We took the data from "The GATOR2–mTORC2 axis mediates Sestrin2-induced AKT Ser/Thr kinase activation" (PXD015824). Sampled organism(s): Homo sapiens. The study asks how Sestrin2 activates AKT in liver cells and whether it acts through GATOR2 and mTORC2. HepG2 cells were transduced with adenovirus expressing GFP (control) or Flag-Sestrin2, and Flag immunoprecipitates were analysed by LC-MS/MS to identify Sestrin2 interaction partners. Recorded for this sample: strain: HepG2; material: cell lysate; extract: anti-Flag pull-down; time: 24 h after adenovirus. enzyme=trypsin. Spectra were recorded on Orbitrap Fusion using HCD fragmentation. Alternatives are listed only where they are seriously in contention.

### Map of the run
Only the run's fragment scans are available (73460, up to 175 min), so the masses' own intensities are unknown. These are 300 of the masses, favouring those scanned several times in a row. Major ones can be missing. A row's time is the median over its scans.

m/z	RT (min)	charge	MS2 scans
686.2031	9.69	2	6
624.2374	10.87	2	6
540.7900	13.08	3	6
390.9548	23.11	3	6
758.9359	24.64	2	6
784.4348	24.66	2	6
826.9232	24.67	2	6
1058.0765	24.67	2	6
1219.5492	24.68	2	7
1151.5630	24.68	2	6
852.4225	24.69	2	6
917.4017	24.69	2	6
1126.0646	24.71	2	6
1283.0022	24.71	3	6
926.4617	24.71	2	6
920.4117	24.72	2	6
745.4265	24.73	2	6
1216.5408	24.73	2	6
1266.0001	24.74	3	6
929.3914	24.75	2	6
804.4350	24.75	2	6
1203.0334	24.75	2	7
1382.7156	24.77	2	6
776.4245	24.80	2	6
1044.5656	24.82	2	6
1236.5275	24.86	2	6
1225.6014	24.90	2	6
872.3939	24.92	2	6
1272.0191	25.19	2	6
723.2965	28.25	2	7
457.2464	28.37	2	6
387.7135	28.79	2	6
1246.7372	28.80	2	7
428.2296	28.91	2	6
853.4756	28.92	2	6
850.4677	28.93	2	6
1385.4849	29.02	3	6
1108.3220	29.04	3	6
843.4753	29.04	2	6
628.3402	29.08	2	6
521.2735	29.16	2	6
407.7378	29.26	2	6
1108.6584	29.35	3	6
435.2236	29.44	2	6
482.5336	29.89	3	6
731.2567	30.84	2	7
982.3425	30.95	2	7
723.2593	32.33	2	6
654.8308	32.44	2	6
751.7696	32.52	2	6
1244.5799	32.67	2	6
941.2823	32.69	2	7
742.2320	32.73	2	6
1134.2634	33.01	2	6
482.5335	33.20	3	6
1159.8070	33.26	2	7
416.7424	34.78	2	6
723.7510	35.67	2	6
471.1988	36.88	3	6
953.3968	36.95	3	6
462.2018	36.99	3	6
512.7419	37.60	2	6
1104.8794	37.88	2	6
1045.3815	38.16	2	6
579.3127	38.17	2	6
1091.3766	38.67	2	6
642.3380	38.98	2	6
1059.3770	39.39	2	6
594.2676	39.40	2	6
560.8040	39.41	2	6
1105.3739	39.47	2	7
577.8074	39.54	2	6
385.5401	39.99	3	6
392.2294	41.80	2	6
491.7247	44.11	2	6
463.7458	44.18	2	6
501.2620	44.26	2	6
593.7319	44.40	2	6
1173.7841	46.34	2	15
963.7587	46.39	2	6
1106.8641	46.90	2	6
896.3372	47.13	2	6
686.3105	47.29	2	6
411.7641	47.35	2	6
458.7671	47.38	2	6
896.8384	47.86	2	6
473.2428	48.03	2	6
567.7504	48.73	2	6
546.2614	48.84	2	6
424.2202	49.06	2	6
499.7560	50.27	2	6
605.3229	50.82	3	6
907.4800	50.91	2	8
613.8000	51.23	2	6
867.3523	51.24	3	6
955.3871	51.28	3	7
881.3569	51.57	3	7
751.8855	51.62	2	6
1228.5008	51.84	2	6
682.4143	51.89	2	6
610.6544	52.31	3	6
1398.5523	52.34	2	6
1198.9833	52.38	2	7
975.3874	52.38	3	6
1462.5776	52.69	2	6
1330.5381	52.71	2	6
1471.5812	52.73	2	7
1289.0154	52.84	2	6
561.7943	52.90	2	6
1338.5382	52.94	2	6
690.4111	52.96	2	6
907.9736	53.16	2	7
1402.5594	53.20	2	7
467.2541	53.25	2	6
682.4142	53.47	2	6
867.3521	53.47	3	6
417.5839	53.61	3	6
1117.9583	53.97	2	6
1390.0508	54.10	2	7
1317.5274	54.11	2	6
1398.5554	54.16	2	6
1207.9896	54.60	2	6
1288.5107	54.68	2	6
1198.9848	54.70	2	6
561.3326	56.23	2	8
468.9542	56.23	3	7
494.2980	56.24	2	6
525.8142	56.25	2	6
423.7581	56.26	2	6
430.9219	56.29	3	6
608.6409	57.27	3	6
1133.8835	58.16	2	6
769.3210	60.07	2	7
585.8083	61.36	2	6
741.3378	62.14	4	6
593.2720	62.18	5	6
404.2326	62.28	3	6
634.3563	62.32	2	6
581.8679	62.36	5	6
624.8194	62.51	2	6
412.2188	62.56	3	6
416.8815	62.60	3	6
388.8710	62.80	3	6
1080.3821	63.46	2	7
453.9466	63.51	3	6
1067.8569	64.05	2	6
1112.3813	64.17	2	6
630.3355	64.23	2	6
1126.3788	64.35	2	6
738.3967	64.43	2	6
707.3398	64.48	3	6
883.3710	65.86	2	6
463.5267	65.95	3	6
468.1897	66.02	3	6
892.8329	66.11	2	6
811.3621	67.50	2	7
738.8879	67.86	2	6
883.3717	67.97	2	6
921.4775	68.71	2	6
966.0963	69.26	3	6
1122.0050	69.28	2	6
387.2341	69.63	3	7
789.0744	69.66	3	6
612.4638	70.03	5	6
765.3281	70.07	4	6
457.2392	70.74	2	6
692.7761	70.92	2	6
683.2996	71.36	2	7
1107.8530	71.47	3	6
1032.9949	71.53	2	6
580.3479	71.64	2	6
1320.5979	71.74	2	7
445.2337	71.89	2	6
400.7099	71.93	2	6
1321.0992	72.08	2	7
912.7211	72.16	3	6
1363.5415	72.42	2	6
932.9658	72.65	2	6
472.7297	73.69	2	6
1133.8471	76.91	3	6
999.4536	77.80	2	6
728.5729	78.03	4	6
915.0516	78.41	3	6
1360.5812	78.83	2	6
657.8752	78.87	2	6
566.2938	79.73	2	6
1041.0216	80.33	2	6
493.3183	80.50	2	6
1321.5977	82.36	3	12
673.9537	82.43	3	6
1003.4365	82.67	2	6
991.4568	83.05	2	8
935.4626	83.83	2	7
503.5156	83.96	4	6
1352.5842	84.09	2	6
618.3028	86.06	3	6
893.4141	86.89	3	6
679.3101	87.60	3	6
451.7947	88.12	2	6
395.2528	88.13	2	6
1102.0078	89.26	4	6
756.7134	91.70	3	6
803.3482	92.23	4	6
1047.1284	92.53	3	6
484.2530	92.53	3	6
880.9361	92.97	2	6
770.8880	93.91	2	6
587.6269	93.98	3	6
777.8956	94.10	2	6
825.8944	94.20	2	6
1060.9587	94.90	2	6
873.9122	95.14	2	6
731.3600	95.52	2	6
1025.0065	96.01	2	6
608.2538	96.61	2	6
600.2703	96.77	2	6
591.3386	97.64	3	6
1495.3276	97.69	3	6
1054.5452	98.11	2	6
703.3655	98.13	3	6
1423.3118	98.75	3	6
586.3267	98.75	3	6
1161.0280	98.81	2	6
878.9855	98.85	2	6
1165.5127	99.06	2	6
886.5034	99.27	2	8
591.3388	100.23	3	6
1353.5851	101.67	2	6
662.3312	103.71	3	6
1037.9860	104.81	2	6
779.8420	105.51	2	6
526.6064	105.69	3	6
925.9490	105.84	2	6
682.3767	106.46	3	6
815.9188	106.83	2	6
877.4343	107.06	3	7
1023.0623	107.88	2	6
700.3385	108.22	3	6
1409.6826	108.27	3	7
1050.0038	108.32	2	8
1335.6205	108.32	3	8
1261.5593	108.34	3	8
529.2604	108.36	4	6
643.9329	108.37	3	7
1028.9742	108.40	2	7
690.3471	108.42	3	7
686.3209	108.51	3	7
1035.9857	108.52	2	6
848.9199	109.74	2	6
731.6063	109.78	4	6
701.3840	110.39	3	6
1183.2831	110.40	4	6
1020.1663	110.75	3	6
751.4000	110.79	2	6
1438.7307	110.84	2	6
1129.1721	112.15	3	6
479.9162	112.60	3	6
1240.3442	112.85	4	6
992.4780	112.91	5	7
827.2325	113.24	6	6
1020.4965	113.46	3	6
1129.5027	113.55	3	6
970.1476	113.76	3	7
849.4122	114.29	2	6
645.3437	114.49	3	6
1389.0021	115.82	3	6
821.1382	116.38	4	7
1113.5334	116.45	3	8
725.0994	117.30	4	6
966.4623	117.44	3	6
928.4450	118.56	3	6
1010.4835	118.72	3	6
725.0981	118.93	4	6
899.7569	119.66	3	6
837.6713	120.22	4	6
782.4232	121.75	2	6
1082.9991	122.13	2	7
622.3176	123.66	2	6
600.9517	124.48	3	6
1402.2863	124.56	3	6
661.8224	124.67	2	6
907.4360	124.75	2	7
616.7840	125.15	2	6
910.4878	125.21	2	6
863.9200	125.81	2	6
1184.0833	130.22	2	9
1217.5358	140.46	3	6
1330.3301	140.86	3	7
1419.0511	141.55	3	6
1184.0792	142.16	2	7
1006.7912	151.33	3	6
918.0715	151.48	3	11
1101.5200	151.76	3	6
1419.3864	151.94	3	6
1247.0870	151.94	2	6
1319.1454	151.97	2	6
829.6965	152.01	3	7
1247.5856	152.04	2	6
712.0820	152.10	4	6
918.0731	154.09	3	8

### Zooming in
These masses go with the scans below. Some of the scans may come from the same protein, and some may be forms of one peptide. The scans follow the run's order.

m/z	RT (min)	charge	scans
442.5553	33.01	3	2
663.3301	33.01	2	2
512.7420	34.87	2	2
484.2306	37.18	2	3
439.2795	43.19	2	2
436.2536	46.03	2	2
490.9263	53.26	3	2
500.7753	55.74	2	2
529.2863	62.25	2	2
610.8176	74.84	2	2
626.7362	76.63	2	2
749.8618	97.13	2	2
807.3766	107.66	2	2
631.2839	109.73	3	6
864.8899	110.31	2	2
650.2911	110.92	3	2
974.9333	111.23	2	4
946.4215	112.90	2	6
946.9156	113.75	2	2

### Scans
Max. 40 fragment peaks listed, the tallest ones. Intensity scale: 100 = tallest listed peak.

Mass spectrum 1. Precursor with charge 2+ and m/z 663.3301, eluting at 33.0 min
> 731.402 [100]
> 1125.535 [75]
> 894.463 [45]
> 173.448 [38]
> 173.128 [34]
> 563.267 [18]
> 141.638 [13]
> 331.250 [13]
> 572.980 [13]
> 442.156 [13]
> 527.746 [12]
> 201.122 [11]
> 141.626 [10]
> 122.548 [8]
Peptide matches:
* TVAC[Carbamidomethyl]YPEKTTR	high, 90%
Protein: Sestrin-2 (SESN2, P58004)
What each peak is: {"173.128": "a2", "201.122": "b2", "527.746": "y8(2+)", "563.267": "y9(2+)", "731.402": "y6", "894.463": "y7", "1125.535": "y9"}

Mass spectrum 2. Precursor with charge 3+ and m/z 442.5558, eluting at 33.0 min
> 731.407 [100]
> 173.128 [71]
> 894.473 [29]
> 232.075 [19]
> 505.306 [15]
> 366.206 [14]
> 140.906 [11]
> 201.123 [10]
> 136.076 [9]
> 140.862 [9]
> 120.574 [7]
The same neutral mass as scan 1, at another charge and at about the same time. Recurring here: that scan's b2, y6 and y7.
Peptide matches:
* TVAC[Carbamidomethyl]YPEKTTR	high, 90%
Protein: Sestrin-2 (SESN2, P58004)
What each peak is: {"136.076": "Imm-Y", "173.128": "a2", "201.123": "b2", "232.075": "internal AC[Carbamidomethyl]", "366.206": "y6(2+)", "505.306": "y4", "731.407": "y6", "894.473": "y7"}

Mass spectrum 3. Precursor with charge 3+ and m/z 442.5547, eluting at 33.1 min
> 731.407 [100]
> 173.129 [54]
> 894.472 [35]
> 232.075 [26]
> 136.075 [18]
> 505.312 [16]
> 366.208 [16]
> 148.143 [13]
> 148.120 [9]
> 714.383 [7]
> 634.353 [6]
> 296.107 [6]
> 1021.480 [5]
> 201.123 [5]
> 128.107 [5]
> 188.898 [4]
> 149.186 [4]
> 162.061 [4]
The same precursor as scan 2 and at about the same time. Recurring here: scan 2's b2, y4, y6, y6(2+) and y7.
Peptide matches:
* TVAC[Carbamidomethyl]YPEKTTR	very high, 99%
Protein: Sestrin-2 (SESN2, P58004)
What each peak is: {"136.075": "Imm-Y", "173.129": "a2", "201.123": "b2", "232.075": "internal AC[Carbamidomethyl]", "366.208": "y6(2+)", "505.312": "y4", "634.353": "y5", "714.383": "y6-NH3", "731.407": "y6", "894.472": "y7"}

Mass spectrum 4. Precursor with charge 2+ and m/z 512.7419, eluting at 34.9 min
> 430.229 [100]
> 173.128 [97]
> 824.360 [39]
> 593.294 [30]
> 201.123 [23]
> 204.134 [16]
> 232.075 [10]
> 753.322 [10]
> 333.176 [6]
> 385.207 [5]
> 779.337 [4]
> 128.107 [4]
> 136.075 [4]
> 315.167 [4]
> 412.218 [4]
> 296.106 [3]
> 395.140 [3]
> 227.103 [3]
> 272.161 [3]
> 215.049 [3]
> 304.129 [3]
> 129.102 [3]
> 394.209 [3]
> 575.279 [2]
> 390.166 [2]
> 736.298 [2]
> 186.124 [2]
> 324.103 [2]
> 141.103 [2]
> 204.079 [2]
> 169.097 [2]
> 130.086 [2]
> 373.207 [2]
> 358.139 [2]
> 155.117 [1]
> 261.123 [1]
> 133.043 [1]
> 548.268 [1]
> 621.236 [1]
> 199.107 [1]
Peptide matches:
* TVAC[Carbamidomethyl]YPEK[Carbamidomethyl]	low, 50%
* TVAC[Carbamidomethyl]YPE[Carbamidomethyl]K	very low, 25%
Protein: Sestrin-2 (SESN2, P58004), if the peptide is right
What each peak is for the leading candidate: {"133.043": "Imm-C(cam)", "136.075": "Imm-Y", "173.128": "a2", "186.124": "y1-H2O", "199.107": "internal PE-CO", "201.123": "b2", "204.079": "internal AC[Carbamidomethyl]-CO", "204.134": "y1", "227.103": "internal PE", "232.075": "internal AC[Carbamidomethyl]", "261.123": "internal YP", "272.161": "b3", "296.106": "internal C[Carbamidomethyl]Y-CO", "315.167": "y2-H2O", "324.103": "internal C[Carbamidomethyl]Y", "333.176": "y2", "390.166": "internal YPE", "395.140": "internal AC[Carbamidomethyl]Y", "412.218": "y3-H2O", "430.229": "y3", "575.279": "y4-H2O", "593.294": "y4", "736.298": "y5-NH3", "753.322": "y5", "824.360": "y6"}

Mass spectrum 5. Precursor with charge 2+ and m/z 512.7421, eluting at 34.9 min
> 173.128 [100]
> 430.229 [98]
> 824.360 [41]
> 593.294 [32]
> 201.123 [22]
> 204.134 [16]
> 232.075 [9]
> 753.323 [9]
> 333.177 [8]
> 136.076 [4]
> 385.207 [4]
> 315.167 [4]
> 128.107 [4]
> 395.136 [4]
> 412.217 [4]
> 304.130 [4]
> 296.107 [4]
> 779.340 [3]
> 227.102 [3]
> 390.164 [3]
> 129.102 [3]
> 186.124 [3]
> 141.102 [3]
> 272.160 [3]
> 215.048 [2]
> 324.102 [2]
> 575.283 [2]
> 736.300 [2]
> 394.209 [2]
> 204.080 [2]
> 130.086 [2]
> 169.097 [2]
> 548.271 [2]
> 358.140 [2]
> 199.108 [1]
Peptide matches:
* TVAC[Carbamidomethyl]YPEK[Carbamidomethyl]	low, 45%
* TVAC[Carbamidomethyl]YPE[Carbamidomethyl]K	very low, 30%
Protein: Sestrin-2 (SESN2, P58004), if the peptide is right
What each peak is for the leading candidate: {"136.076": "Imm-Y", "173.128": "a2", "186.124": "y1-H2O", "199.108": "internal PE-CO", "201.123": "b2", "204.080": "internal AC[Carbamidomethyl]-CO", "204.134": "y1", "227.102": "internal PE", "232.075": "internal AC[Carbamidomethyl]", "272.160": "b3", "296.107": "internal C[Carbamidomethyl]Y-CO", "315.167": "y2-H2O", "324.102": "internal C[Carbamidomethyl]Y", "333.177": "y2", "390.164": "internal YPE", "395.136": "internal AC[Carbamidomethyl]Y", "412.217": "y3-H2O", "430.229": "y3", "575.283": "y4-H2O", "593.294": "y4", "736.300": "y5-NH3", "753.323": "y5", "824.360": "y6"}

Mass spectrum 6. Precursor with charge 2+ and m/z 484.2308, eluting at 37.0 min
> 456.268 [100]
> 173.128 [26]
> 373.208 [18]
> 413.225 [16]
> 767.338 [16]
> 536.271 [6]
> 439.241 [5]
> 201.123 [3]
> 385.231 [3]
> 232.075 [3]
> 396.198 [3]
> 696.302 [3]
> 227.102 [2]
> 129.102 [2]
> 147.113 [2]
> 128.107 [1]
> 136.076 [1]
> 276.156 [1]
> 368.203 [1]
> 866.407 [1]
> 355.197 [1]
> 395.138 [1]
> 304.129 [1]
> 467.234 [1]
Compared with scan 3, the neutral mass is about 358.20 Da lighter. Recurring here: scan 3's b2. Moved by the same mass: that scan's y4 to 147.113 (y1 here), y5 to 276.156 (y2 here), y6 to 373.208 (y3 here), y7 to 536.271 (y4 here).
Peptide matches:
* TVAC[Carbamidomethyl]YPEK	very high, 99%
Protein: Sestrin-2 (SESN2, P58004)
What each peak is: {"129.102": "y1-H2O", "136.076": "Imm-Y", "147.113": "y1", "173.128": "a2", "201.123": "b2", "276.156": "y2", "355.197": "y3-H2O", "373.208": "y3", "395.138": "internal AC[Carbamidomethyl]Y", "536.271": "y4", "696.302": "y5", "767.338": "y6", "866.407": "y7"}

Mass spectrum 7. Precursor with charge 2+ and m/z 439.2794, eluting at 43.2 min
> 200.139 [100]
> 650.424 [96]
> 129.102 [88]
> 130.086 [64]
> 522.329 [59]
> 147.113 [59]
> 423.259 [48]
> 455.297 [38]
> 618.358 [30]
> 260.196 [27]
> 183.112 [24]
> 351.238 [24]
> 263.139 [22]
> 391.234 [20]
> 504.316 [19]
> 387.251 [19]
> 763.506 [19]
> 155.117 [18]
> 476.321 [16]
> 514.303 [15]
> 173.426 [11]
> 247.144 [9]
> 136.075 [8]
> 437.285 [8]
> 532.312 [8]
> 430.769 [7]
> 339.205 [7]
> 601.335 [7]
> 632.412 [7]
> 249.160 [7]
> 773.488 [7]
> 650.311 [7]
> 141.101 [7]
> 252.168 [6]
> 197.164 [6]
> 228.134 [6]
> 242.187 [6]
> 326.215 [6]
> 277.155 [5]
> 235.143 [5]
Peptide matches:
* NLKVYIK	very high, 99%
Protein: Sestrin-2 (SESN2, P58004)
What each peak is: {"129.102": "y1-H2O", "130.086": "y1-NH3", "136.075": "Imm-Y", "147.113": "y1", "200.139": "a2", "228.134": "b2", "235.143": "internal VY-CO", "242.187": "y2-H2O", "249.160": "internal YI-CO", "260.196": "y2", "263.139": "internal VY", "277.155": "internal YI", "339.205": "b3-NH3", "391.234": "internal KVY", "423.259": "y3", "430.769": "parent-NH3(2+)", "437.285": "b4-H2O", "455.297": "b4", "504.316": "y4-H2O", "522.329": "y4", "601.335": "b5-NH3", "618.358": "b5", "650.424": "y5", "763.506": "y6"}

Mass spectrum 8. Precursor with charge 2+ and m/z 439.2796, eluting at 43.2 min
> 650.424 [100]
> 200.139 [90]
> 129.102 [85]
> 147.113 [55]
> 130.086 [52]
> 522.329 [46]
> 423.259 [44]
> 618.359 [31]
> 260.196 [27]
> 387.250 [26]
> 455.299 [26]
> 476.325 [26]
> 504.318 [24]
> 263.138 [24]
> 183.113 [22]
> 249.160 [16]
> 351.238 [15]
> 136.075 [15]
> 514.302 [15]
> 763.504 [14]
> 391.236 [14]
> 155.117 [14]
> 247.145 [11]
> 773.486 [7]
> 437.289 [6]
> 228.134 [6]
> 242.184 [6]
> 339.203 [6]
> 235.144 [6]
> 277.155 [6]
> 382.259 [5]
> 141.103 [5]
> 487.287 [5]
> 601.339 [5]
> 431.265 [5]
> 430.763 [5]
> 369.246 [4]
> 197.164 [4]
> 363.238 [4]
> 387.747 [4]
The same precursor as scan 7 and at about the same time. Recurring here: that scan's b4, b5, y1, y2, y3, y4, y5 and y6.
Peptide matches:
* NLKVYIK	very high, 99%
Protein: Sestrin-2 (SESN2, P58004)
What each peak is: {"129.102": "y1-H2O", "130.086": "y1-NH3", "136.075": "Imm-Y", "147.113": "y1", "200.139": "a2", "228.134": "b2", "235.144": "internal VY-CO", "242.184": "y2-H2O", "249.160": "internal YI-CO", "260.196": "y2", "263.138": "internal VY", "277.155": "internal YI", "339.203": "b3-NH3", "382.259": "y6(2+)", "391.236": "internal KVY", "423.259": "y3", "430.763": "parent-NH3(2+)", "431.265": "parent-NH3(2+) isotope", "437.289": "b4-H2O", "455.299": "b4", "504.318": "y4-H2O", "522.329": "y4", "601.339": "b5-NH3", "618.359": "b5", "650.424": "y5", "763.504": "y6"}

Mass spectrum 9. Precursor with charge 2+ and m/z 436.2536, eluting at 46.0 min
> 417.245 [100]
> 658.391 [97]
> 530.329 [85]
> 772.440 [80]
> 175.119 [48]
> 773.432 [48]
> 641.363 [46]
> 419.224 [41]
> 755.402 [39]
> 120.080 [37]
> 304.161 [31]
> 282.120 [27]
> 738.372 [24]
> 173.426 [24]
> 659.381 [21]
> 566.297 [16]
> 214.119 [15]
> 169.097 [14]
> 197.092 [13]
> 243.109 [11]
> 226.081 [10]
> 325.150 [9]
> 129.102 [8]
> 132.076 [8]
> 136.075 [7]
Peptide matches:
* VNQLLER	very high, 99%
Protein: Sestrin-2 (SESN2, P58004) (or a close relative)
What each peak is: {"175.119": "y1", "197.092": "b2-NH3", "214.119": "b2", "243.109": "internal NQ", "304.161": "y2", "325.150": "b3-NH3", "417.245": "y3", "530.329": "y4", "641.363": "y5-NH3", "658.391": "y5", "755.402": "y6-NH3", "772.440": "y6"}

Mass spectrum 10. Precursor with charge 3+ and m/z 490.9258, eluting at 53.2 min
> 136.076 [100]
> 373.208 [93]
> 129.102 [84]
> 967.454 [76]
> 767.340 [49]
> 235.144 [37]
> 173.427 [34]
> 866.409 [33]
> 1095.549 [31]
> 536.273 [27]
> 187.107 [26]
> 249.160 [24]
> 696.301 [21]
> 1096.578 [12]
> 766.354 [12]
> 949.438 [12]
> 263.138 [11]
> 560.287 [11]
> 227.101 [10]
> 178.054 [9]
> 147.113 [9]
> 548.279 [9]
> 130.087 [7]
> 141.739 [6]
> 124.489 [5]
Relative to scan 6, the neutral mass is about 503.31 Da heavier. Shared peaks include scan 6's y1, y3, y4, y5, y6 and y7.
Peptide matches:
* VYIKTVAC[Carbamidomethyl]YPEK	very high, 99%
Protein: Sestrin-2 (SESN2, P58004)
What each peak is: {"129.102": "y1-H2O", "130.087": "y1-NH3", "136.076": "Imm-Y", "147.113": "y1", "187.107": "y3(2+)", "227.101": "internal PE", "235.144": "a2", "263.138": "b2", "373.208": "y3", "536.273": "y4", "548.279": "y9(2+)", "696.301": "y5", "767.340": "y6", "866.409": "y7", "949.438": "y8-H2O", "967.454": "y8", "1095.549": "y9"}

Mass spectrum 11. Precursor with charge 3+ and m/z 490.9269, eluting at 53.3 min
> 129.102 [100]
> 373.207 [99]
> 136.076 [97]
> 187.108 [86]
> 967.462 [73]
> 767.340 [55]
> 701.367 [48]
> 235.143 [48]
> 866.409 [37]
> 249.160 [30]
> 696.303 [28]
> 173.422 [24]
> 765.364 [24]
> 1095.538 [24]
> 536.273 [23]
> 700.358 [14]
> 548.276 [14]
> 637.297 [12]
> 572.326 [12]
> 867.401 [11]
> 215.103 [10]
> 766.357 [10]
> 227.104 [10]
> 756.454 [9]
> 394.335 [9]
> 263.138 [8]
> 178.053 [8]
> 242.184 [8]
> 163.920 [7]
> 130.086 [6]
Same precursor as scan 10 and at about the same time. The peaks in common include that scan's y3(2+), y4, y5, y6, y7, y8, y9 and y9(2+).
Peptide matches:
* VYIKTVAC[Carbamidomethyl]YPEK	very high, 99%
Protein: Sestrin-2 (SESN2, P58004)
What each peak is: {"129.102": "y1-H2O", "130.086": "y1-NH3", "136.076": "Imm-Y", "187.108": "y3(2+)", "227.104": "internal PE", "235.143": "a2", "263.138": "b2", "373.207": "y3", "536.273": "y4", "548.276": "y9(2+)", "696.303": "y5", "767.340": "y6", "866.409": "y7", "967.462": "y8", "1095.538": "y9"}

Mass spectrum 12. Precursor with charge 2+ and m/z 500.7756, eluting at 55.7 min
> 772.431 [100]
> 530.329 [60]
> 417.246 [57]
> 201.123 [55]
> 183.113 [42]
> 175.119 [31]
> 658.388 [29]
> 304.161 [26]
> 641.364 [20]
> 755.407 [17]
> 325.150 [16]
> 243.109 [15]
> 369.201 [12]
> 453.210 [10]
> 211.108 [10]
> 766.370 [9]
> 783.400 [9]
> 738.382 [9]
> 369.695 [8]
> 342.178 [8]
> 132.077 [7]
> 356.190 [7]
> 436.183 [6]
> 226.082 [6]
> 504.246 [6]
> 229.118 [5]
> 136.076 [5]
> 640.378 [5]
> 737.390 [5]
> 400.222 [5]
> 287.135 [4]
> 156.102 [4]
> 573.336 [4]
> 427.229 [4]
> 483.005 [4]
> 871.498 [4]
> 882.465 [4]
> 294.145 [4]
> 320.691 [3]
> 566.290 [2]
Compared with scan 9, the neutral mass is about 129.04 Da heavier. Shared peaks include scan 9's y1, y2, y3, y4, y5 and y6.
Peptide matches:
* EVNQLLER	very high, 99%
Protein: Sestrin-2 (SESN2, P58004) (or a close relative)
What each peak is: {"175.119": "y1", "201.123": "a2", "211.108": "b2-H2O", "229.118": "b2", "243.109": "internal NQ", "287.135": "y2-NH3", "304.161": "y2", "320.691": "y5-H2O(2+)", "325.150": "b3-H2O", "342.178": "internal VNQ", "356.190": "internal NQL", "400.222": "y3-NH3", "417.246": "y3", "453.210": "b4-H2O", "530.329": "y4", "566.290": "b5-H2O", "640.378": "y5-H2O", "641.364": "y5-NH3", "658.388": "y5", "755.407": "y6-NH3", "772.431": "y6", "871.498": "y7"}

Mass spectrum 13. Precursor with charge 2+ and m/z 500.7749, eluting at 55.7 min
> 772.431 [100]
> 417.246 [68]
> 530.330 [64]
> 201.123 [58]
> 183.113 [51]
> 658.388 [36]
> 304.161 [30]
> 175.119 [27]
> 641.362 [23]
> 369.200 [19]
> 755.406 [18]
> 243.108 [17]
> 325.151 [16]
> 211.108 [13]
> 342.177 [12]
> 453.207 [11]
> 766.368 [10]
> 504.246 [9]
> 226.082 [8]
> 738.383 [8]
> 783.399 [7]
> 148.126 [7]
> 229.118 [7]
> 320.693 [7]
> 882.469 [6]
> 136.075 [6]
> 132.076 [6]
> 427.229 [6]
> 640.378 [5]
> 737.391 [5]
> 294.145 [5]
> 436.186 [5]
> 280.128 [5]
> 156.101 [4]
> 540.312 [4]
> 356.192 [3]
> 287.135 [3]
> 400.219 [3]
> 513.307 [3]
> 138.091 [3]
Same precursor as scan 12 and at about the same time. Shared peaks include scan 12's b2, y1, y2, y3, y4, y5 and y6.
Peptide matches:
* EVNQLLER	very high, 99%
Protein: Sestrin-2 (SESN2, P58004) (or a close relative)
What each peak is: {"175.119": "y1", "201.123": "a2", "211.108": "b2-H2O", "229.118": "b2", "243.108": "internal NQ", "287.135": "y2-NH3", "304.161": "y2", "320.693": "y5-H2O(2+)", "325.151": "b3-H2O", "342.177": "internal VNQ", "356.192": "internal NQL", "400.219": "y3-NH3", "417.246": "y3", "453.207": "b4-H2O", "513.307": "y4-NH3", "530.330": "y4", "640.378": "y5-H2O", "641.362": "y5-NH3", "658.388": "y5", "755.406": "y6-NH3", "772.431": "y6"}

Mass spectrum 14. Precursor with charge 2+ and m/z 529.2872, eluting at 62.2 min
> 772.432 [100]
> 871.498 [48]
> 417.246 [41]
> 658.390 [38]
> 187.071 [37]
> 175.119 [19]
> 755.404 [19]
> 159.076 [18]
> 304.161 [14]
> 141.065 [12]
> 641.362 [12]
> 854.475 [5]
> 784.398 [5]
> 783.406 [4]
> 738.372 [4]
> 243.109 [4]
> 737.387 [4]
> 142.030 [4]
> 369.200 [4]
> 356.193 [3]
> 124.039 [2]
Relative to scan 12, the neutral mass is about 57.02 Da heavier. Recurring here: scan 12's y1, y2, y3, y5, y6 and y7.
Peptide matches:
* GEVNQLLER	very high, 99%
Protein: Sestrin-2 (SESN2, P58004) (or a close relative)
What each peak is: {"159.076": "a2", "175.119": "y1", "187.071": "b2", "243.109": "internal NQ", "304.161": "y2", "356.193": "internal NQL", "417.246": "y3", "641.362": "y5-NH3", "658.390": "y5", "737.387": "b7-NH3", "755.404": "y6-NH3", "772.432": "y6", "854.475": "y7-NH3", "871.498": "y7"}

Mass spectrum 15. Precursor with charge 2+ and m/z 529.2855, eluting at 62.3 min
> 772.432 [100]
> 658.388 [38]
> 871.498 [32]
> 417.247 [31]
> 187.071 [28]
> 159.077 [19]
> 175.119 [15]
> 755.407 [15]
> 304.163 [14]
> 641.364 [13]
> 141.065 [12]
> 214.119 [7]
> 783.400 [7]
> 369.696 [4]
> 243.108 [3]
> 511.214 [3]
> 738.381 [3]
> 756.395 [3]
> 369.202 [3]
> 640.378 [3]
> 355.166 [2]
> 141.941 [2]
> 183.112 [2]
The same precursor as scan 14 and at about the same time. Recurring here: that scan's b2, y1, y2, y3, y5, y6 and y7.
Peptide matches:
* GEVNQLLER	very high, 99%
Protein: Sestrin-2 (SESN2, P58004) (or a close relative)
What each peak is: {"159.077": "a2", "175.119": "y1", "187.071": "b2", "214.119": "internal VN", "243.108": "internal NQ", "304.163": "y2", "417.247": "y3", "511.214": "b5-NH3", "640.378": "y5-H2O", "641.364": "y5-NH3", "658.388": "y5", "755.407": "y6-NH3", "772.432": "y6", "871.498": "y7"}

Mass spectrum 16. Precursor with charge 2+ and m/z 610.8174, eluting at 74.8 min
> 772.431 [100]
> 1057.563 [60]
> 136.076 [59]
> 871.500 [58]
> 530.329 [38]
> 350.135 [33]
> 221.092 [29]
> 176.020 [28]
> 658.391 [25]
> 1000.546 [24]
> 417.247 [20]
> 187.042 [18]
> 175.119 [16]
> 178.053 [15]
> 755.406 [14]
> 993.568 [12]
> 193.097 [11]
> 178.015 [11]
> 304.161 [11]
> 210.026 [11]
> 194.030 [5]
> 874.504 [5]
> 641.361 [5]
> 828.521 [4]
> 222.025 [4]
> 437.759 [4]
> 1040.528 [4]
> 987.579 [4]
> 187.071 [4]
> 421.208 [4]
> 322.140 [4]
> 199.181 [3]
Relative to scan 14, the neutral mass is about 163.06 Da heavier. Recurring here: that scan's y1, y2, y3, y5, y6 and y7. Shifted by that mass: scan 14's b2 to 350.135 (b3 here).
Peptide matches:
* YGEVNQLLER	very high, 99%
Protein: Sestrin-2 (SESN2, P58004) (or a close relative)
What each peak is: {"136.076": "Imm-Y", "175.119": "y1", "187.071": "internal GE", "193.097": "a2", "221.092": "b2", "304.161": "y2", "322.140": "a3", "350.135": "b3", "417.247": "y3", "530.329": "y4", "641.361": "y5-NH3", "658.391": "y5", "755.406": "y6-NH3", "772.431": "y6", "871.500": "y7", "1000.546": "y8", "1040.528": "y9-NH3", "1057.563": "y9"}

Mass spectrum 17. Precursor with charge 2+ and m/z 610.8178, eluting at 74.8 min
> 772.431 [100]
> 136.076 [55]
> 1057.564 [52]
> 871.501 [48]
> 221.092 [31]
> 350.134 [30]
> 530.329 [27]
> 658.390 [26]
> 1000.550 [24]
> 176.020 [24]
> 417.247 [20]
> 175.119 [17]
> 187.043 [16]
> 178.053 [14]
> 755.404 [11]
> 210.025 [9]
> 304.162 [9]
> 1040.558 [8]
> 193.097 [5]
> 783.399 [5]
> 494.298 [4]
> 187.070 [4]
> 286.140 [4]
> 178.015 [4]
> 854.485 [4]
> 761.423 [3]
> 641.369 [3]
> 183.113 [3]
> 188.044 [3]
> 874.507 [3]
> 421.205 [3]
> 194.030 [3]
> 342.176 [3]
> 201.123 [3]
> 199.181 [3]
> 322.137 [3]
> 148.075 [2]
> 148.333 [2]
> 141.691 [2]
The same precursor as scan 16 and at about the same time. The peaks in common include scan 16's y2, y3, y4, y5, y6, y7, y8 and y9.
Peptide matches:
* YGEVNQLLER	very high, 99%
Protein: Sestrin-2 (SESN2, P58004) (or a close relative)
What each peak is: {"136.076": "Imm-Y", "175.119": "y1", "187.070": "internal GE", "193.097": "a2", "221.092": "b2", "286.140": "internal GEV", "304.162": "y2", "322.137": "a3", "342.176": "internal VNQ", "350.134": "b3", "417.247": "y3", "530.329": "y4", "641.369": "y5-NH3", "658.390": "y5", "755.404": "y6-NH3", "772.431": "y6", "871.501": "y7", "1000.550": "y8", "1057.564": "y9"}

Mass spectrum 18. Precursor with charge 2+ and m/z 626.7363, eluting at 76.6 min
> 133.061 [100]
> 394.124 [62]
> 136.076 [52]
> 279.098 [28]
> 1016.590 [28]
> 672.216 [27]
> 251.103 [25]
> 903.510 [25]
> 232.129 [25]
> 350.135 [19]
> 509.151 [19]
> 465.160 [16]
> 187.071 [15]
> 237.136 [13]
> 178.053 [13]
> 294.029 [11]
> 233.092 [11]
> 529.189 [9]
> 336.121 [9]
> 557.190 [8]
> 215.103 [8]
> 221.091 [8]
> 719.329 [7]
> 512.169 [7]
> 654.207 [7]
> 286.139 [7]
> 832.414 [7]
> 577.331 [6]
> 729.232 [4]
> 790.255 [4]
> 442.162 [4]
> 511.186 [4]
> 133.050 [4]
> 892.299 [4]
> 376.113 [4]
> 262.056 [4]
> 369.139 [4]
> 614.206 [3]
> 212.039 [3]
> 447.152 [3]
Peptide matches:
* YDDYDYGEVN	very high, 99%
Protein: Sestrin-2 (SESN2, P58004) (or a close relative)
What each peak is: {"133.061": "y1", "136.076": "Imm-Y", "187.071": "internal GE", "215.103": "y2-NH3", "221.091": "internal YG", "232.129": "y2", "251.103": "a2", "279.098": "b2", "286.139": "internal GEV", "336.121": "internal DYG", "350.135": "internal YGE", "376.113": "b3-H2O", "394.124": "b3", "442.162": "internal YDY", "465.160": "internal DYGE", "509.151": "internal DDYD", "557.190": "b4", "654.207": "b5-H2O", "672.216": "b5", "892.299": "b7"}

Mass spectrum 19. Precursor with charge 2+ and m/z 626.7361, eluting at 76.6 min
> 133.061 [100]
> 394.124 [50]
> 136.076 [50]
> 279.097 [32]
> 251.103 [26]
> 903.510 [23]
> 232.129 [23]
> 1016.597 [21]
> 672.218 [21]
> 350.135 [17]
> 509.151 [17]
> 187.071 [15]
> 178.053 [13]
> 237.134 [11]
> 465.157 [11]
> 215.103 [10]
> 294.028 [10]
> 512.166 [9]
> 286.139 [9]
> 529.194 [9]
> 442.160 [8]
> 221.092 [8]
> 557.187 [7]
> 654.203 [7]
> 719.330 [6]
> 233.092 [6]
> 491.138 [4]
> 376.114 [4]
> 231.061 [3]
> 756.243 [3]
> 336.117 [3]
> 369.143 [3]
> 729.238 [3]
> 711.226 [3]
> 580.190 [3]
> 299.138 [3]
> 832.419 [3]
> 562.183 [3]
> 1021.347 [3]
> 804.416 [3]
Same precursor as scan 18 and at about the same time. Recurring here: that scan's b2, b3, b4, b5, y1 and y2.
Peptide matches:
* YDDYDYGEVN	very high, 98%
Protein: Sestrin-2 (SESN2, P58004) (or a close relative)
What each peak is: {"133.061": "y1", "136.076": "Imm-Y", "187.071": "internal GE", "215.103": "y2-NH3", "221.092": "internal YG", "231.061": "internal DD", "232.129": "y2", "251.103": "a2", "279.097": "b2", "286.139": "internal GEV", "336.117": "internal DYG", "350.135": "internal YGE", "376.114": "b3-H2O", "394.124": "b3", "442.160": "internal YDY", "509.151": "internal DDYD", "529.194": "a4", "557.187": "b4", "654.203": "b5-H2O", "672.218": "b5", "1021.347": "b8"}

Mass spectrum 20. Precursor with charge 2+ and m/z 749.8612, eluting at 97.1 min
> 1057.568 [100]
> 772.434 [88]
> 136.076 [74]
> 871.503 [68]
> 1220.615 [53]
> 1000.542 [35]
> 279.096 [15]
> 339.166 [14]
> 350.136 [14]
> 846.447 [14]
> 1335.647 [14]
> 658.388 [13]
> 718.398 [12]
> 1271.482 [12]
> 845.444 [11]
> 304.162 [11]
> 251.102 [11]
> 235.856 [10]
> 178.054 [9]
Relative to scan 17, this peptide measures about 278.09 Da heavier. Recurring here: that scan's y2, y5, y6, y7, y8 and y9.
Peptide matches:
* YDYGEVNQLLER	very high, 99%
Protein: Sestrin-2 (SESN2, P58004) (or a close relative)
What each peak is: {"136.076": "Imm-Y", "251.102": "a2", "279.096": "b2", "304.162": "y2", "350.136": "internal YGE", "658.388": "y5", "772.434": "y6", "871.503": "y7", "1000.542": "y8", "1057.568": "y9", "1220.615": "y10", "1335.647": "y11"}

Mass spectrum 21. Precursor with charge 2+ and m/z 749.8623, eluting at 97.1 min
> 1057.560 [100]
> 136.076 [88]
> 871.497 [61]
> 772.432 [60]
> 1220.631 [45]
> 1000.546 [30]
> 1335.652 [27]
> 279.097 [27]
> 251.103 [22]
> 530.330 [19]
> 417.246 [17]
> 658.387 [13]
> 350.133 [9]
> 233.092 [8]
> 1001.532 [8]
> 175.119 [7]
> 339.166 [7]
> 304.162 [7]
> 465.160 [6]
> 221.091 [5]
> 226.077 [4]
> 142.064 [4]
Same precursor as scan 20 and at about the same time. The peaks in common include that scan's y2, y5, y6, y7, y8, y9, y10 and y11.
Peptide matches:
* YDYGEVNQLLER	very high, 99%
Protein: Sestrin-2 (SESN2, P58004) (or a close relative)
What each peak is: {"136.076": "Imm-Y", "175.119": "y1", "221.091": "internal YG", "251.103": "a2", "279.097": "b2", "304.162": "y2", "350.133": "internal YGE", "417.246": "y3", "465.160": "internal DYGE", "530.330": "y4", "658.387": "y5", "772.432": "y6", "871.497": "y7", "1000.546": "y8", "1057.560": "y9", "1220.631": "y10", "1335.652": "y11"}

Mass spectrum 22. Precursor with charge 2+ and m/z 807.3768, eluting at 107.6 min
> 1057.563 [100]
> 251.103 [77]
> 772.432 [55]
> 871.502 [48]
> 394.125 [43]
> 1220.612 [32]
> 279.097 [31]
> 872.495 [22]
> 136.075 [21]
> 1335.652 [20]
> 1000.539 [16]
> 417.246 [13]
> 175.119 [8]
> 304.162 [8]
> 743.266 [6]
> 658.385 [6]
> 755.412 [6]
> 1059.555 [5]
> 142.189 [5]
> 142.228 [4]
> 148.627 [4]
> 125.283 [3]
Relative to scan 21, the neutral mass is about 115.03 Da heavier. The peaks in common include scan 21's y3, y5, y6, y7, y8, y9, y10 and y11. Moved by the same mass: scan 21's b2 to 394.125 (b3 here).
Peptide matches:
* DYDYGEVNQLLER	very high, 99%
Protein: Sestrin-2 (SESN2, P58004) (or a close relative)
What each peak is: {"136.075": "Imm-Y", "175.119": "y1", "251.103": "a2", "279.097": "b2", "304.162": "y2", "394.125": "b3", "417.246": "y3", "658.385": "y5", "755.412": "y6-NH3", "772.432": "y6", "871.502": "y7", "1000.539": "y8", "1057.563": "y9", "1220.612": "y10", "1335.652": "y11"}

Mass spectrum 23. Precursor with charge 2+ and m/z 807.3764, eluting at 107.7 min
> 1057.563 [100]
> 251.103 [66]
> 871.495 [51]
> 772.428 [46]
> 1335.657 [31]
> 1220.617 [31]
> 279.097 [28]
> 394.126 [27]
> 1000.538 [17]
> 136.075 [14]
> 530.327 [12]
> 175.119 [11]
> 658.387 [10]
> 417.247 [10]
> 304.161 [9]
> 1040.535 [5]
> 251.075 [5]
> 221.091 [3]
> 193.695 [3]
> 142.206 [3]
The same precursor as scan 22 and at about the same time. Shared peaks include that scan's y3, y5, y6, y7, y8, y9, y10 and y11.
Peptide matches:
* DYDYGEVNQLLER	very high, 99%
Protein: Sestrin-2 (SESN2, P58004) (or a close relative)
What each peak is: {"136.075": "Imm-Y", "175.119": "y1", "221.091": "internal YG", "251.103": "a2", "279.097": "b2", "304.161": "y2", "394.126": "b3", "417.247": "y3", "530.327": "y4", "658.387": "y5", "772.428": "y6", "871.495": "y7", "1000.538": "y8", "1040.535": "y9-NH3", "1057.563": "y9", "1220.617": "y10", "1335.657": "y11"}

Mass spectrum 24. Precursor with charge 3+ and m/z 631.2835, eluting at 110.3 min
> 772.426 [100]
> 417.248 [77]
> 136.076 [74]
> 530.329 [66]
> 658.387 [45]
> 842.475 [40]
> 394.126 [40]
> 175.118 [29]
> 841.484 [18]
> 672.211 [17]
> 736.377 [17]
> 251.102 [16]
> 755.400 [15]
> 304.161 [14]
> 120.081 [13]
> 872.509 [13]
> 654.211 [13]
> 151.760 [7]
Relative to scan 22, this peptide measures about 278.09 Da heavier. The peaks in common include that scan's y1, y2, y3, y5 and y6. Shifted by that mass: scan 22's b3 to 672.211 (b5 here).
Peptide matches:
* YDDYDYGEVNQLLER	very high, 99%
Protein: Sestrin-2 (SESN2, P58004) (or a close relative)
What each peak is: {"136.076": "Imm-Y", "175.118": "y1", "251.102": "a2", "304.161": "y2", "394.126": "b3", "417.248": "y3", "530.329": "y4", "654.211": "b5-H2O", "658.387": "y5", "672.211": "b5", "755.400": "y6-NH3", "772.426": "y6"}

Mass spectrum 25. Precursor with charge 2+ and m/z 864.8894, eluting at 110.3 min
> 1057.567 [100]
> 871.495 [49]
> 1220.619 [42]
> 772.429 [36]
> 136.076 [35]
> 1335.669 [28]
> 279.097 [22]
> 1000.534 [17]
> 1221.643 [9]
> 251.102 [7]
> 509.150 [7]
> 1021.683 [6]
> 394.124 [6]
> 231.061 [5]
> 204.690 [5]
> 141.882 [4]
Compared with scan 22, this peptide measures about 115.03 Da heavier. Shared peaks include scan 22's y6, y7, y8, y9, y10 and y11. Moved by the same mass: that scan's b2 to 394.124 (b3 here), b3 to 509.150 (b4 here).
Peptide matches:
* DDYDYGEVNQLLER	very high, 99%
Protein: Sestrin-2 (SESN2, P58004) (or a close relative)
What each peak is: {"136.076": "Imm-Y", "231.061": "b2", "251.102": "internal DY-CO", "279.097": "internal DY", "394.124": "b3", "509.150": "b4", "772.429": "y6", "871.495": "y7", "1000.534": "y8", "1057.567": "y9", "1220.619": "y10", "1335.669": "y11"}

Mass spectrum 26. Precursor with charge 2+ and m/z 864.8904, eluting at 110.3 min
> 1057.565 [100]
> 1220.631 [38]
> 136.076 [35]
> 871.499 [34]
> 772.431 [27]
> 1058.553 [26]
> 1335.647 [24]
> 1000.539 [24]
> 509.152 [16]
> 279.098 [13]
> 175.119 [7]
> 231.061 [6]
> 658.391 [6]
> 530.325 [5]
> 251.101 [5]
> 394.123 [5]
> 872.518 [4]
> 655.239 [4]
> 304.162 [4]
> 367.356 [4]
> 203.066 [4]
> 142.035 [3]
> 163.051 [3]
The same precursor as scan 25 and at about the same time. Recurring here: that scan's b3, b4, y6, y7, y8, y9, y10 and y11.
Peptide matches:
* DDYDYGEVNQLLER	very high, 99%
Protein: Sestrin-2 (SESN2, P58004) (or a close relative)
What each peak is: {"136.076": "Imm-Y", "175.119": "y1", "203.066": "a2", "231.061": "b2", "251.101": "internal DY-CO", "279.098": "internal DY", "304.162": "y2", "394.123": "b3", "509.152": "b4", "530.325": "y4", "658.391": "y5", "772.431": "y6", "871.499": "y7", "1000.539": "y8", "1057.565": "y9", "1220.631": "y10", "1335.647": "y11"}

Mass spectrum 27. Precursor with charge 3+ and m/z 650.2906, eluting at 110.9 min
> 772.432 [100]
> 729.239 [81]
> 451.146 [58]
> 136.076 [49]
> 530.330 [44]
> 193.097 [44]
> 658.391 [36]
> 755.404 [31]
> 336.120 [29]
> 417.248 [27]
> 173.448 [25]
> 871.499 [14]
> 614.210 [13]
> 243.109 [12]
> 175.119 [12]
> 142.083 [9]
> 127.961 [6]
Against scan 24, this peptide measures about 57.02 Da heavier. The peaks in common include that scan's y1, y3, y4, y5 and y6. Moved by the same mass: scan 24's b3 to 451.146, b5 to 729.239.
Peptide matches:
* [Carbamidomethyl]-YDDYDYGEVNQLLER	moderate, 75%
Protein: Sestrin-2 (SESN2, P58004) (or a close relative), if the peptide is right
What each peak is: {"136.076": "Imm-Y", "175.119": "y1", "193.097": "a1", "243.109": "internal NQ", "336.120": "b2", "417.248": "y3", "451.146": "b3", "530.330": "y4", "614.210": "b4", "658.391": "y5", "729.239": "b5", "755.404": "y6-NH3", "772.432": "y6", "871.499": "y7"}

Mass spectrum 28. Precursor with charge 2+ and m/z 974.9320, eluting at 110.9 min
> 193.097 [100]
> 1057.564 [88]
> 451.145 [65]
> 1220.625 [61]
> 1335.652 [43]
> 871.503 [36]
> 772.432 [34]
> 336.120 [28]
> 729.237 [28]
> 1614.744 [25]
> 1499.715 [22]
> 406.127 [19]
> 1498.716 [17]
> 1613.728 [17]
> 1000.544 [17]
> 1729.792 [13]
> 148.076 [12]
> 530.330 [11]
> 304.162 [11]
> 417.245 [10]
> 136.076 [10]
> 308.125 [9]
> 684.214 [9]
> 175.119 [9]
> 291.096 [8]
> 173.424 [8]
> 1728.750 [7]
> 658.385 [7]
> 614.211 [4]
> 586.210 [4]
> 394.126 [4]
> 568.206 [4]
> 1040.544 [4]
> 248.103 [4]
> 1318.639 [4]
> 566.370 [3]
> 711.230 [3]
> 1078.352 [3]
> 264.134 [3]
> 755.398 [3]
Relative to scan 24, the neutral mass is about 57.02 Da heavier. Recurring here: scan 24's y1, y2, y3, y4, y5 and y6. Shifted by that mass: that scan's b3 to 451.145, b5 to 729.237.
Peptide matches:
* [Carbamidomethyl]-YDDYDYGEVNQLLER	moderate, 70%
Protein: Sestrin-2 (SESN2, P58004) (or a close relative), if the peptide is right
What each peak is: {"136.076": "Imm-Y", "175.119": "y1", "193.097": "a1", "304.162": "y2", "308.125": "a2", "336.120": "b2", "394.126": "internal DDY", "417.245": "y3", "451.145": "b3", "530.330": "y4", "586.210": "a4", "614.211": "b4", "658.385": "y5", "711.230": "b5-H2O", "729.237": "b5", "755.398": "y6-NH3", "772.432": "y6", "871.503": "y7", "1000.544": "y8", "1040.544": "y9-NH3", "1057.564": "y9", "1078.352": "b8", "1220.625": "y10", "1318.639": "y11-NH3", "1335.652": "y11", "1498.716": "y12", "1499.715": "y12 isotope", "1613.728": "y13", "1614.744": "y13 isotope"}

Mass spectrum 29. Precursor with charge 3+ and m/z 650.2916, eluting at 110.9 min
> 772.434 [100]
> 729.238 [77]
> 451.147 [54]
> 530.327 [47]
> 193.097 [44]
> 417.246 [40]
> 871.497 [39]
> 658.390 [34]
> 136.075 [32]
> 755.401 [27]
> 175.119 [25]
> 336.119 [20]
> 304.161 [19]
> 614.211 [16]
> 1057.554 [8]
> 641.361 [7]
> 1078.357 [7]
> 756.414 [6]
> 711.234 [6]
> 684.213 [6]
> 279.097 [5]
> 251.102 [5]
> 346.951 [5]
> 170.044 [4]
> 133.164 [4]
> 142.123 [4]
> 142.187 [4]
Compared with scan 24, this peptide measures about 57.02 Da heavier. The peaks in common include scan 24's y1, y2, y3, y4, y5 and y6. Moved by the same mass: that scan's b3 to 451.147, b5 to 729.238.
Peptide matches:
* [Carbamidomethyl]-YDDYDYGEVNQLLER	moderate, 75%
Protein: Sestrin-2 (SESN2, P58004) (or a close relative), if the peptide is right
What each peak is: {"136.075": "Imm-Y", "175.119": "y1", "193.097": "a1", "251.102": "internal DY-CO", "279.097": "internal DY", "304.161": "y2", "336.119": "b2", "417.246": "y3", "451.147": "b3", "530.327": "y4", "614.211": "b4", "641.361": "y5-NH3", "658.390": "y5", "711.234": "b5-H2O", "729.238": "b5", "755.401": "y6-NH3", "772.434": "y6", "871.497": "y7", "1057.554": "y9", "1078.357": "b8"}

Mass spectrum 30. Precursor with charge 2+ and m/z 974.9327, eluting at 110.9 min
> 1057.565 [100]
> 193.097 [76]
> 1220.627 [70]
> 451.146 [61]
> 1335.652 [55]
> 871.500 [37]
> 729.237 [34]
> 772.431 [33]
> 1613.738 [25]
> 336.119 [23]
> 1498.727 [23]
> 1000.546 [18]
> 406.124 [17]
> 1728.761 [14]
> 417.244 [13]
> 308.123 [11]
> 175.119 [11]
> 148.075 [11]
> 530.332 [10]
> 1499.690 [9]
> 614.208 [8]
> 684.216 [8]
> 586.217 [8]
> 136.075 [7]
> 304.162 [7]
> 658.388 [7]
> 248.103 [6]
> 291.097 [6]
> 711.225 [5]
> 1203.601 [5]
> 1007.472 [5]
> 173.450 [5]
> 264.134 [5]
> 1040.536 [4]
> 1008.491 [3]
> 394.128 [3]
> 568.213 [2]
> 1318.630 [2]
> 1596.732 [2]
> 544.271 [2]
Relative to scan 24, the neutral mass is about 57.02 Da heavier. The peaks in common include scan 24's y1, y2, y3, y4, y5 and y6. Moved by the same mass: that scan's b3 to 451.146, b5 to 729.237.
Peptide matches:
* [Carbamidomethyl]-YDDYDYGEVNQLLER	high, 85%
Protein: Sestrin-2 (SESN2, P58004) (or a close relative)
What each peak is: {"136.075": "Imm-Y", "175.119": "y1", "193.097": "a1", "304.162": "y2", "308.123": "a2", "336.119": "b2", "394.128": "internal DDY", "417.244": "y3", "451.146": "b3", "530.332": "y4", "586.217": "a4", "614.208": "b4", "658.388": "y5", "711.225": "b5-H2O", "729.237": "b5", "772.431": "y6", "871.500": "y7", "1000.546": "y8", "1040.536": "y9-NH3", "1057.565": "y9", "1203.601": "y10-NH3", "1220.627": "y10", "1318.630": "y11-NH3", "1335.652": "y11", "1498.727": "y12", "1596.732": "y13-NH3", "1613.738": "y13", "1728.761": "y14"}

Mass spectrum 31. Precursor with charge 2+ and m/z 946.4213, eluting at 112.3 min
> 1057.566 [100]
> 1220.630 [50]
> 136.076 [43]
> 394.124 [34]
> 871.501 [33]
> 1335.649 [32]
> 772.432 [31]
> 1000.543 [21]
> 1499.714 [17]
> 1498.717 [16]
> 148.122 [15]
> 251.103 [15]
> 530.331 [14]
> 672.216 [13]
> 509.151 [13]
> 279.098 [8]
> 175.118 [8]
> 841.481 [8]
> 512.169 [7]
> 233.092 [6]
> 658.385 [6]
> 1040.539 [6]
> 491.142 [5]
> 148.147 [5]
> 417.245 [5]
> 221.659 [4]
Same neutral mass as scan 24, at another charge, but 2 min later. The peaks in common include that scan's b3, b5, y1, y3, y4, y5 and y6.
Peptide matches:
* YDDYDYGEVNQLLER	very high, 99%
Protein: Sestrin-2 (SESN2, P58004) (or a close relative)
What each peak is: {"136.076": "Imm-Y", "175.118": "y1", "251.103": "a2", "279.098": "b2", "394.124": "b3", "417.245": "y3", "509.151": "internal DDYD", "530.331": "y4", "658.385": "y5", "672.216": "b5", "772.432": "y6", "871.501": "y7", "1000.543": "y8", "1040.539": "y9-NH3", "1057.566": "y9", "1220.630": "y10", "1335.649": "y11", "1498.717": "y12", "1499.714": "y12 isotope"}

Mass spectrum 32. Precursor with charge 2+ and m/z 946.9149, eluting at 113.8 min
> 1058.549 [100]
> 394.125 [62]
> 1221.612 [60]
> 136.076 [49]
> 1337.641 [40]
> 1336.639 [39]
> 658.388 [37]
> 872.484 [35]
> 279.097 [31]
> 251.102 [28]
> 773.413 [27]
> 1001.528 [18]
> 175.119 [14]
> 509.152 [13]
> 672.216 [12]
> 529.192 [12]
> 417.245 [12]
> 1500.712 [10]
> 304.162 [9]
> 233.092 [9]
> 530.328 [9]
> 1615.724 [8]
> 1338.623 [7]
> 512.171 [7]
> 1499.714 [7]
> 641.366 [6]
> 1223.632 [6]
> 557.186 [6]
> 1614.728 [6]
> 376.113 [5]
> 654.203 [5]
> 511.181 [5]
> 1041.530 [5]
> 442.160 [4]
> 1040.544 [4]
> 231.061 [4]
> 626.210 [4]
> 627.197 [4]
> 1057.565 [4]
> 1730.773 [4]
Against scan 24, the neutral mass is about 0.99 Da heavier. Recurring here: scan 24's b3, b5, y1, y2, y3, y4 and y5. Shifted by that mass: scan 24's y6 to 773.413.
Peptide matches:
* YDDYDYGEVN[Deamidated]QLLER	very high, 98%
Protein: Sestrin-2 (SESN2, P58004) (or a close relative)
What each peak is: {"136.076": "Imm-Y", "175.119": "y1", "231.061": "internal DD", "251.102": "a2", "279.097": "b2", "304.162": "y2", "376.113": "b3-H2O", "394.125": "b3", "417.245": "y3", "442.160": "internal YDY", "509.152": "internal DDYD", "529.192": "a4", "530.328": "y4", "557.186": "b4", "641.366": "y5-NH3", "654.203": "b5-H2O", "658.388": "y5", "672.216": "b5", "773.413": "y6", "872.484": "y7", "1001.528": "y8", "1040.544": "y9-H2O", "1041.530": "y9-NH3", "1058.549": "y9", "1221.612": "y10", "1336.639": "y11", "1337.641": "y11 isotope", "1499.714": "y12", "1500.712": "y12 isotope", "1614.728": "y13", "1615.724": "y13 isotope"}

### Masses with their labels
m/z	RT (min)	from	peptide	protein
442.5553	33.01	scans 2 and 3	TVAC[Carbamidomethyl]YPEKTTR	SESN2
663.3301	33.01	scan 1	TVAC[Carbamidomethyl]YPEKTTR	SESN2
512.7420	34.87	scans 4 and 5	TVAC[Carbamidomethyl]YPEK[Carbamidomethyl] (only a guess)	SESN2, if the peptide is right
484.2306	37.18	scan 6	TVAC[Carbamidomethyl]YPEK	SESN2
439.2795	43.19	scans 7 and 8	NLKVYIK	SESN2
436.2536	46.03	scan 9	VNQLLER	SESN2 (or a close relative)
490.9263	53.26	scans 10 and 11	VYIKTVAC[Carbamidomethyl]YPEK	SESN2
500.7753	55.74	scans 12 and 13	EVNQLLER	SESN2 (or a close relative)
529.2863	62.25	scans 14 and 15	GEVNQLLER	SESN2 (or a close relative)
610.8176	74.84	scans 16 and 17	YGEVNQLLER	SESN2 (or a close relative)
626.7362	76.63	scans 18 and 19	YDDYDYGEVN	SESN2 (or a close relative)
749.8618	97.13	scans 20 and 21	YDYGEVNQLLER	SESN2 (or a close relative)
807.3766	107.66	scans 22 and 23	DYDYGEVNQLLER	SESN2 (or a close relative)
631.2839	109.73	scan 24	YDDYDYGEVNQLLER	SESN2 (or a close relative)
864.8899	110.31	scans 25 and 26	DDYDYGEVNQLLER	SESN2 (or a close relative)
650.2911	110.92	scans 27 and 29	[Carbamidomethyl]-YDDYDYGEVNQLLER (uncertain)	SESN2 (or a close relative), if the peptide is right
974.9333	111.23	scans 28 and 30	[Carbamidomethyl]-YDDYDYGEVNQLLER	SESN2 (or a close relative)
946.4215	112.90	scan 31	YDDYDYGEVNQLLER	SESN2 (or a close relative)
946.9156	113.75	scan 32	YDDYDYGEVN[Deamidated]QLLER	SESN2 (or a close relative)

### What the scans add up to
- Scans 1, 2, 3, 6, 7, 8, 9, 10, 11, 12, 13, 14, 15, 16, 17, 18, 19, 20, 21, 22, 23, 24, 25, 26, 30, 31 and 32: 13 peptides of Sestrin-2 (SESN2, P58004). These scans cover residues 405-437 of its 480 residues. 9 of the peptides could also come from a close relative. Scans 4, 5, 27, 28 and 29 may belong here too.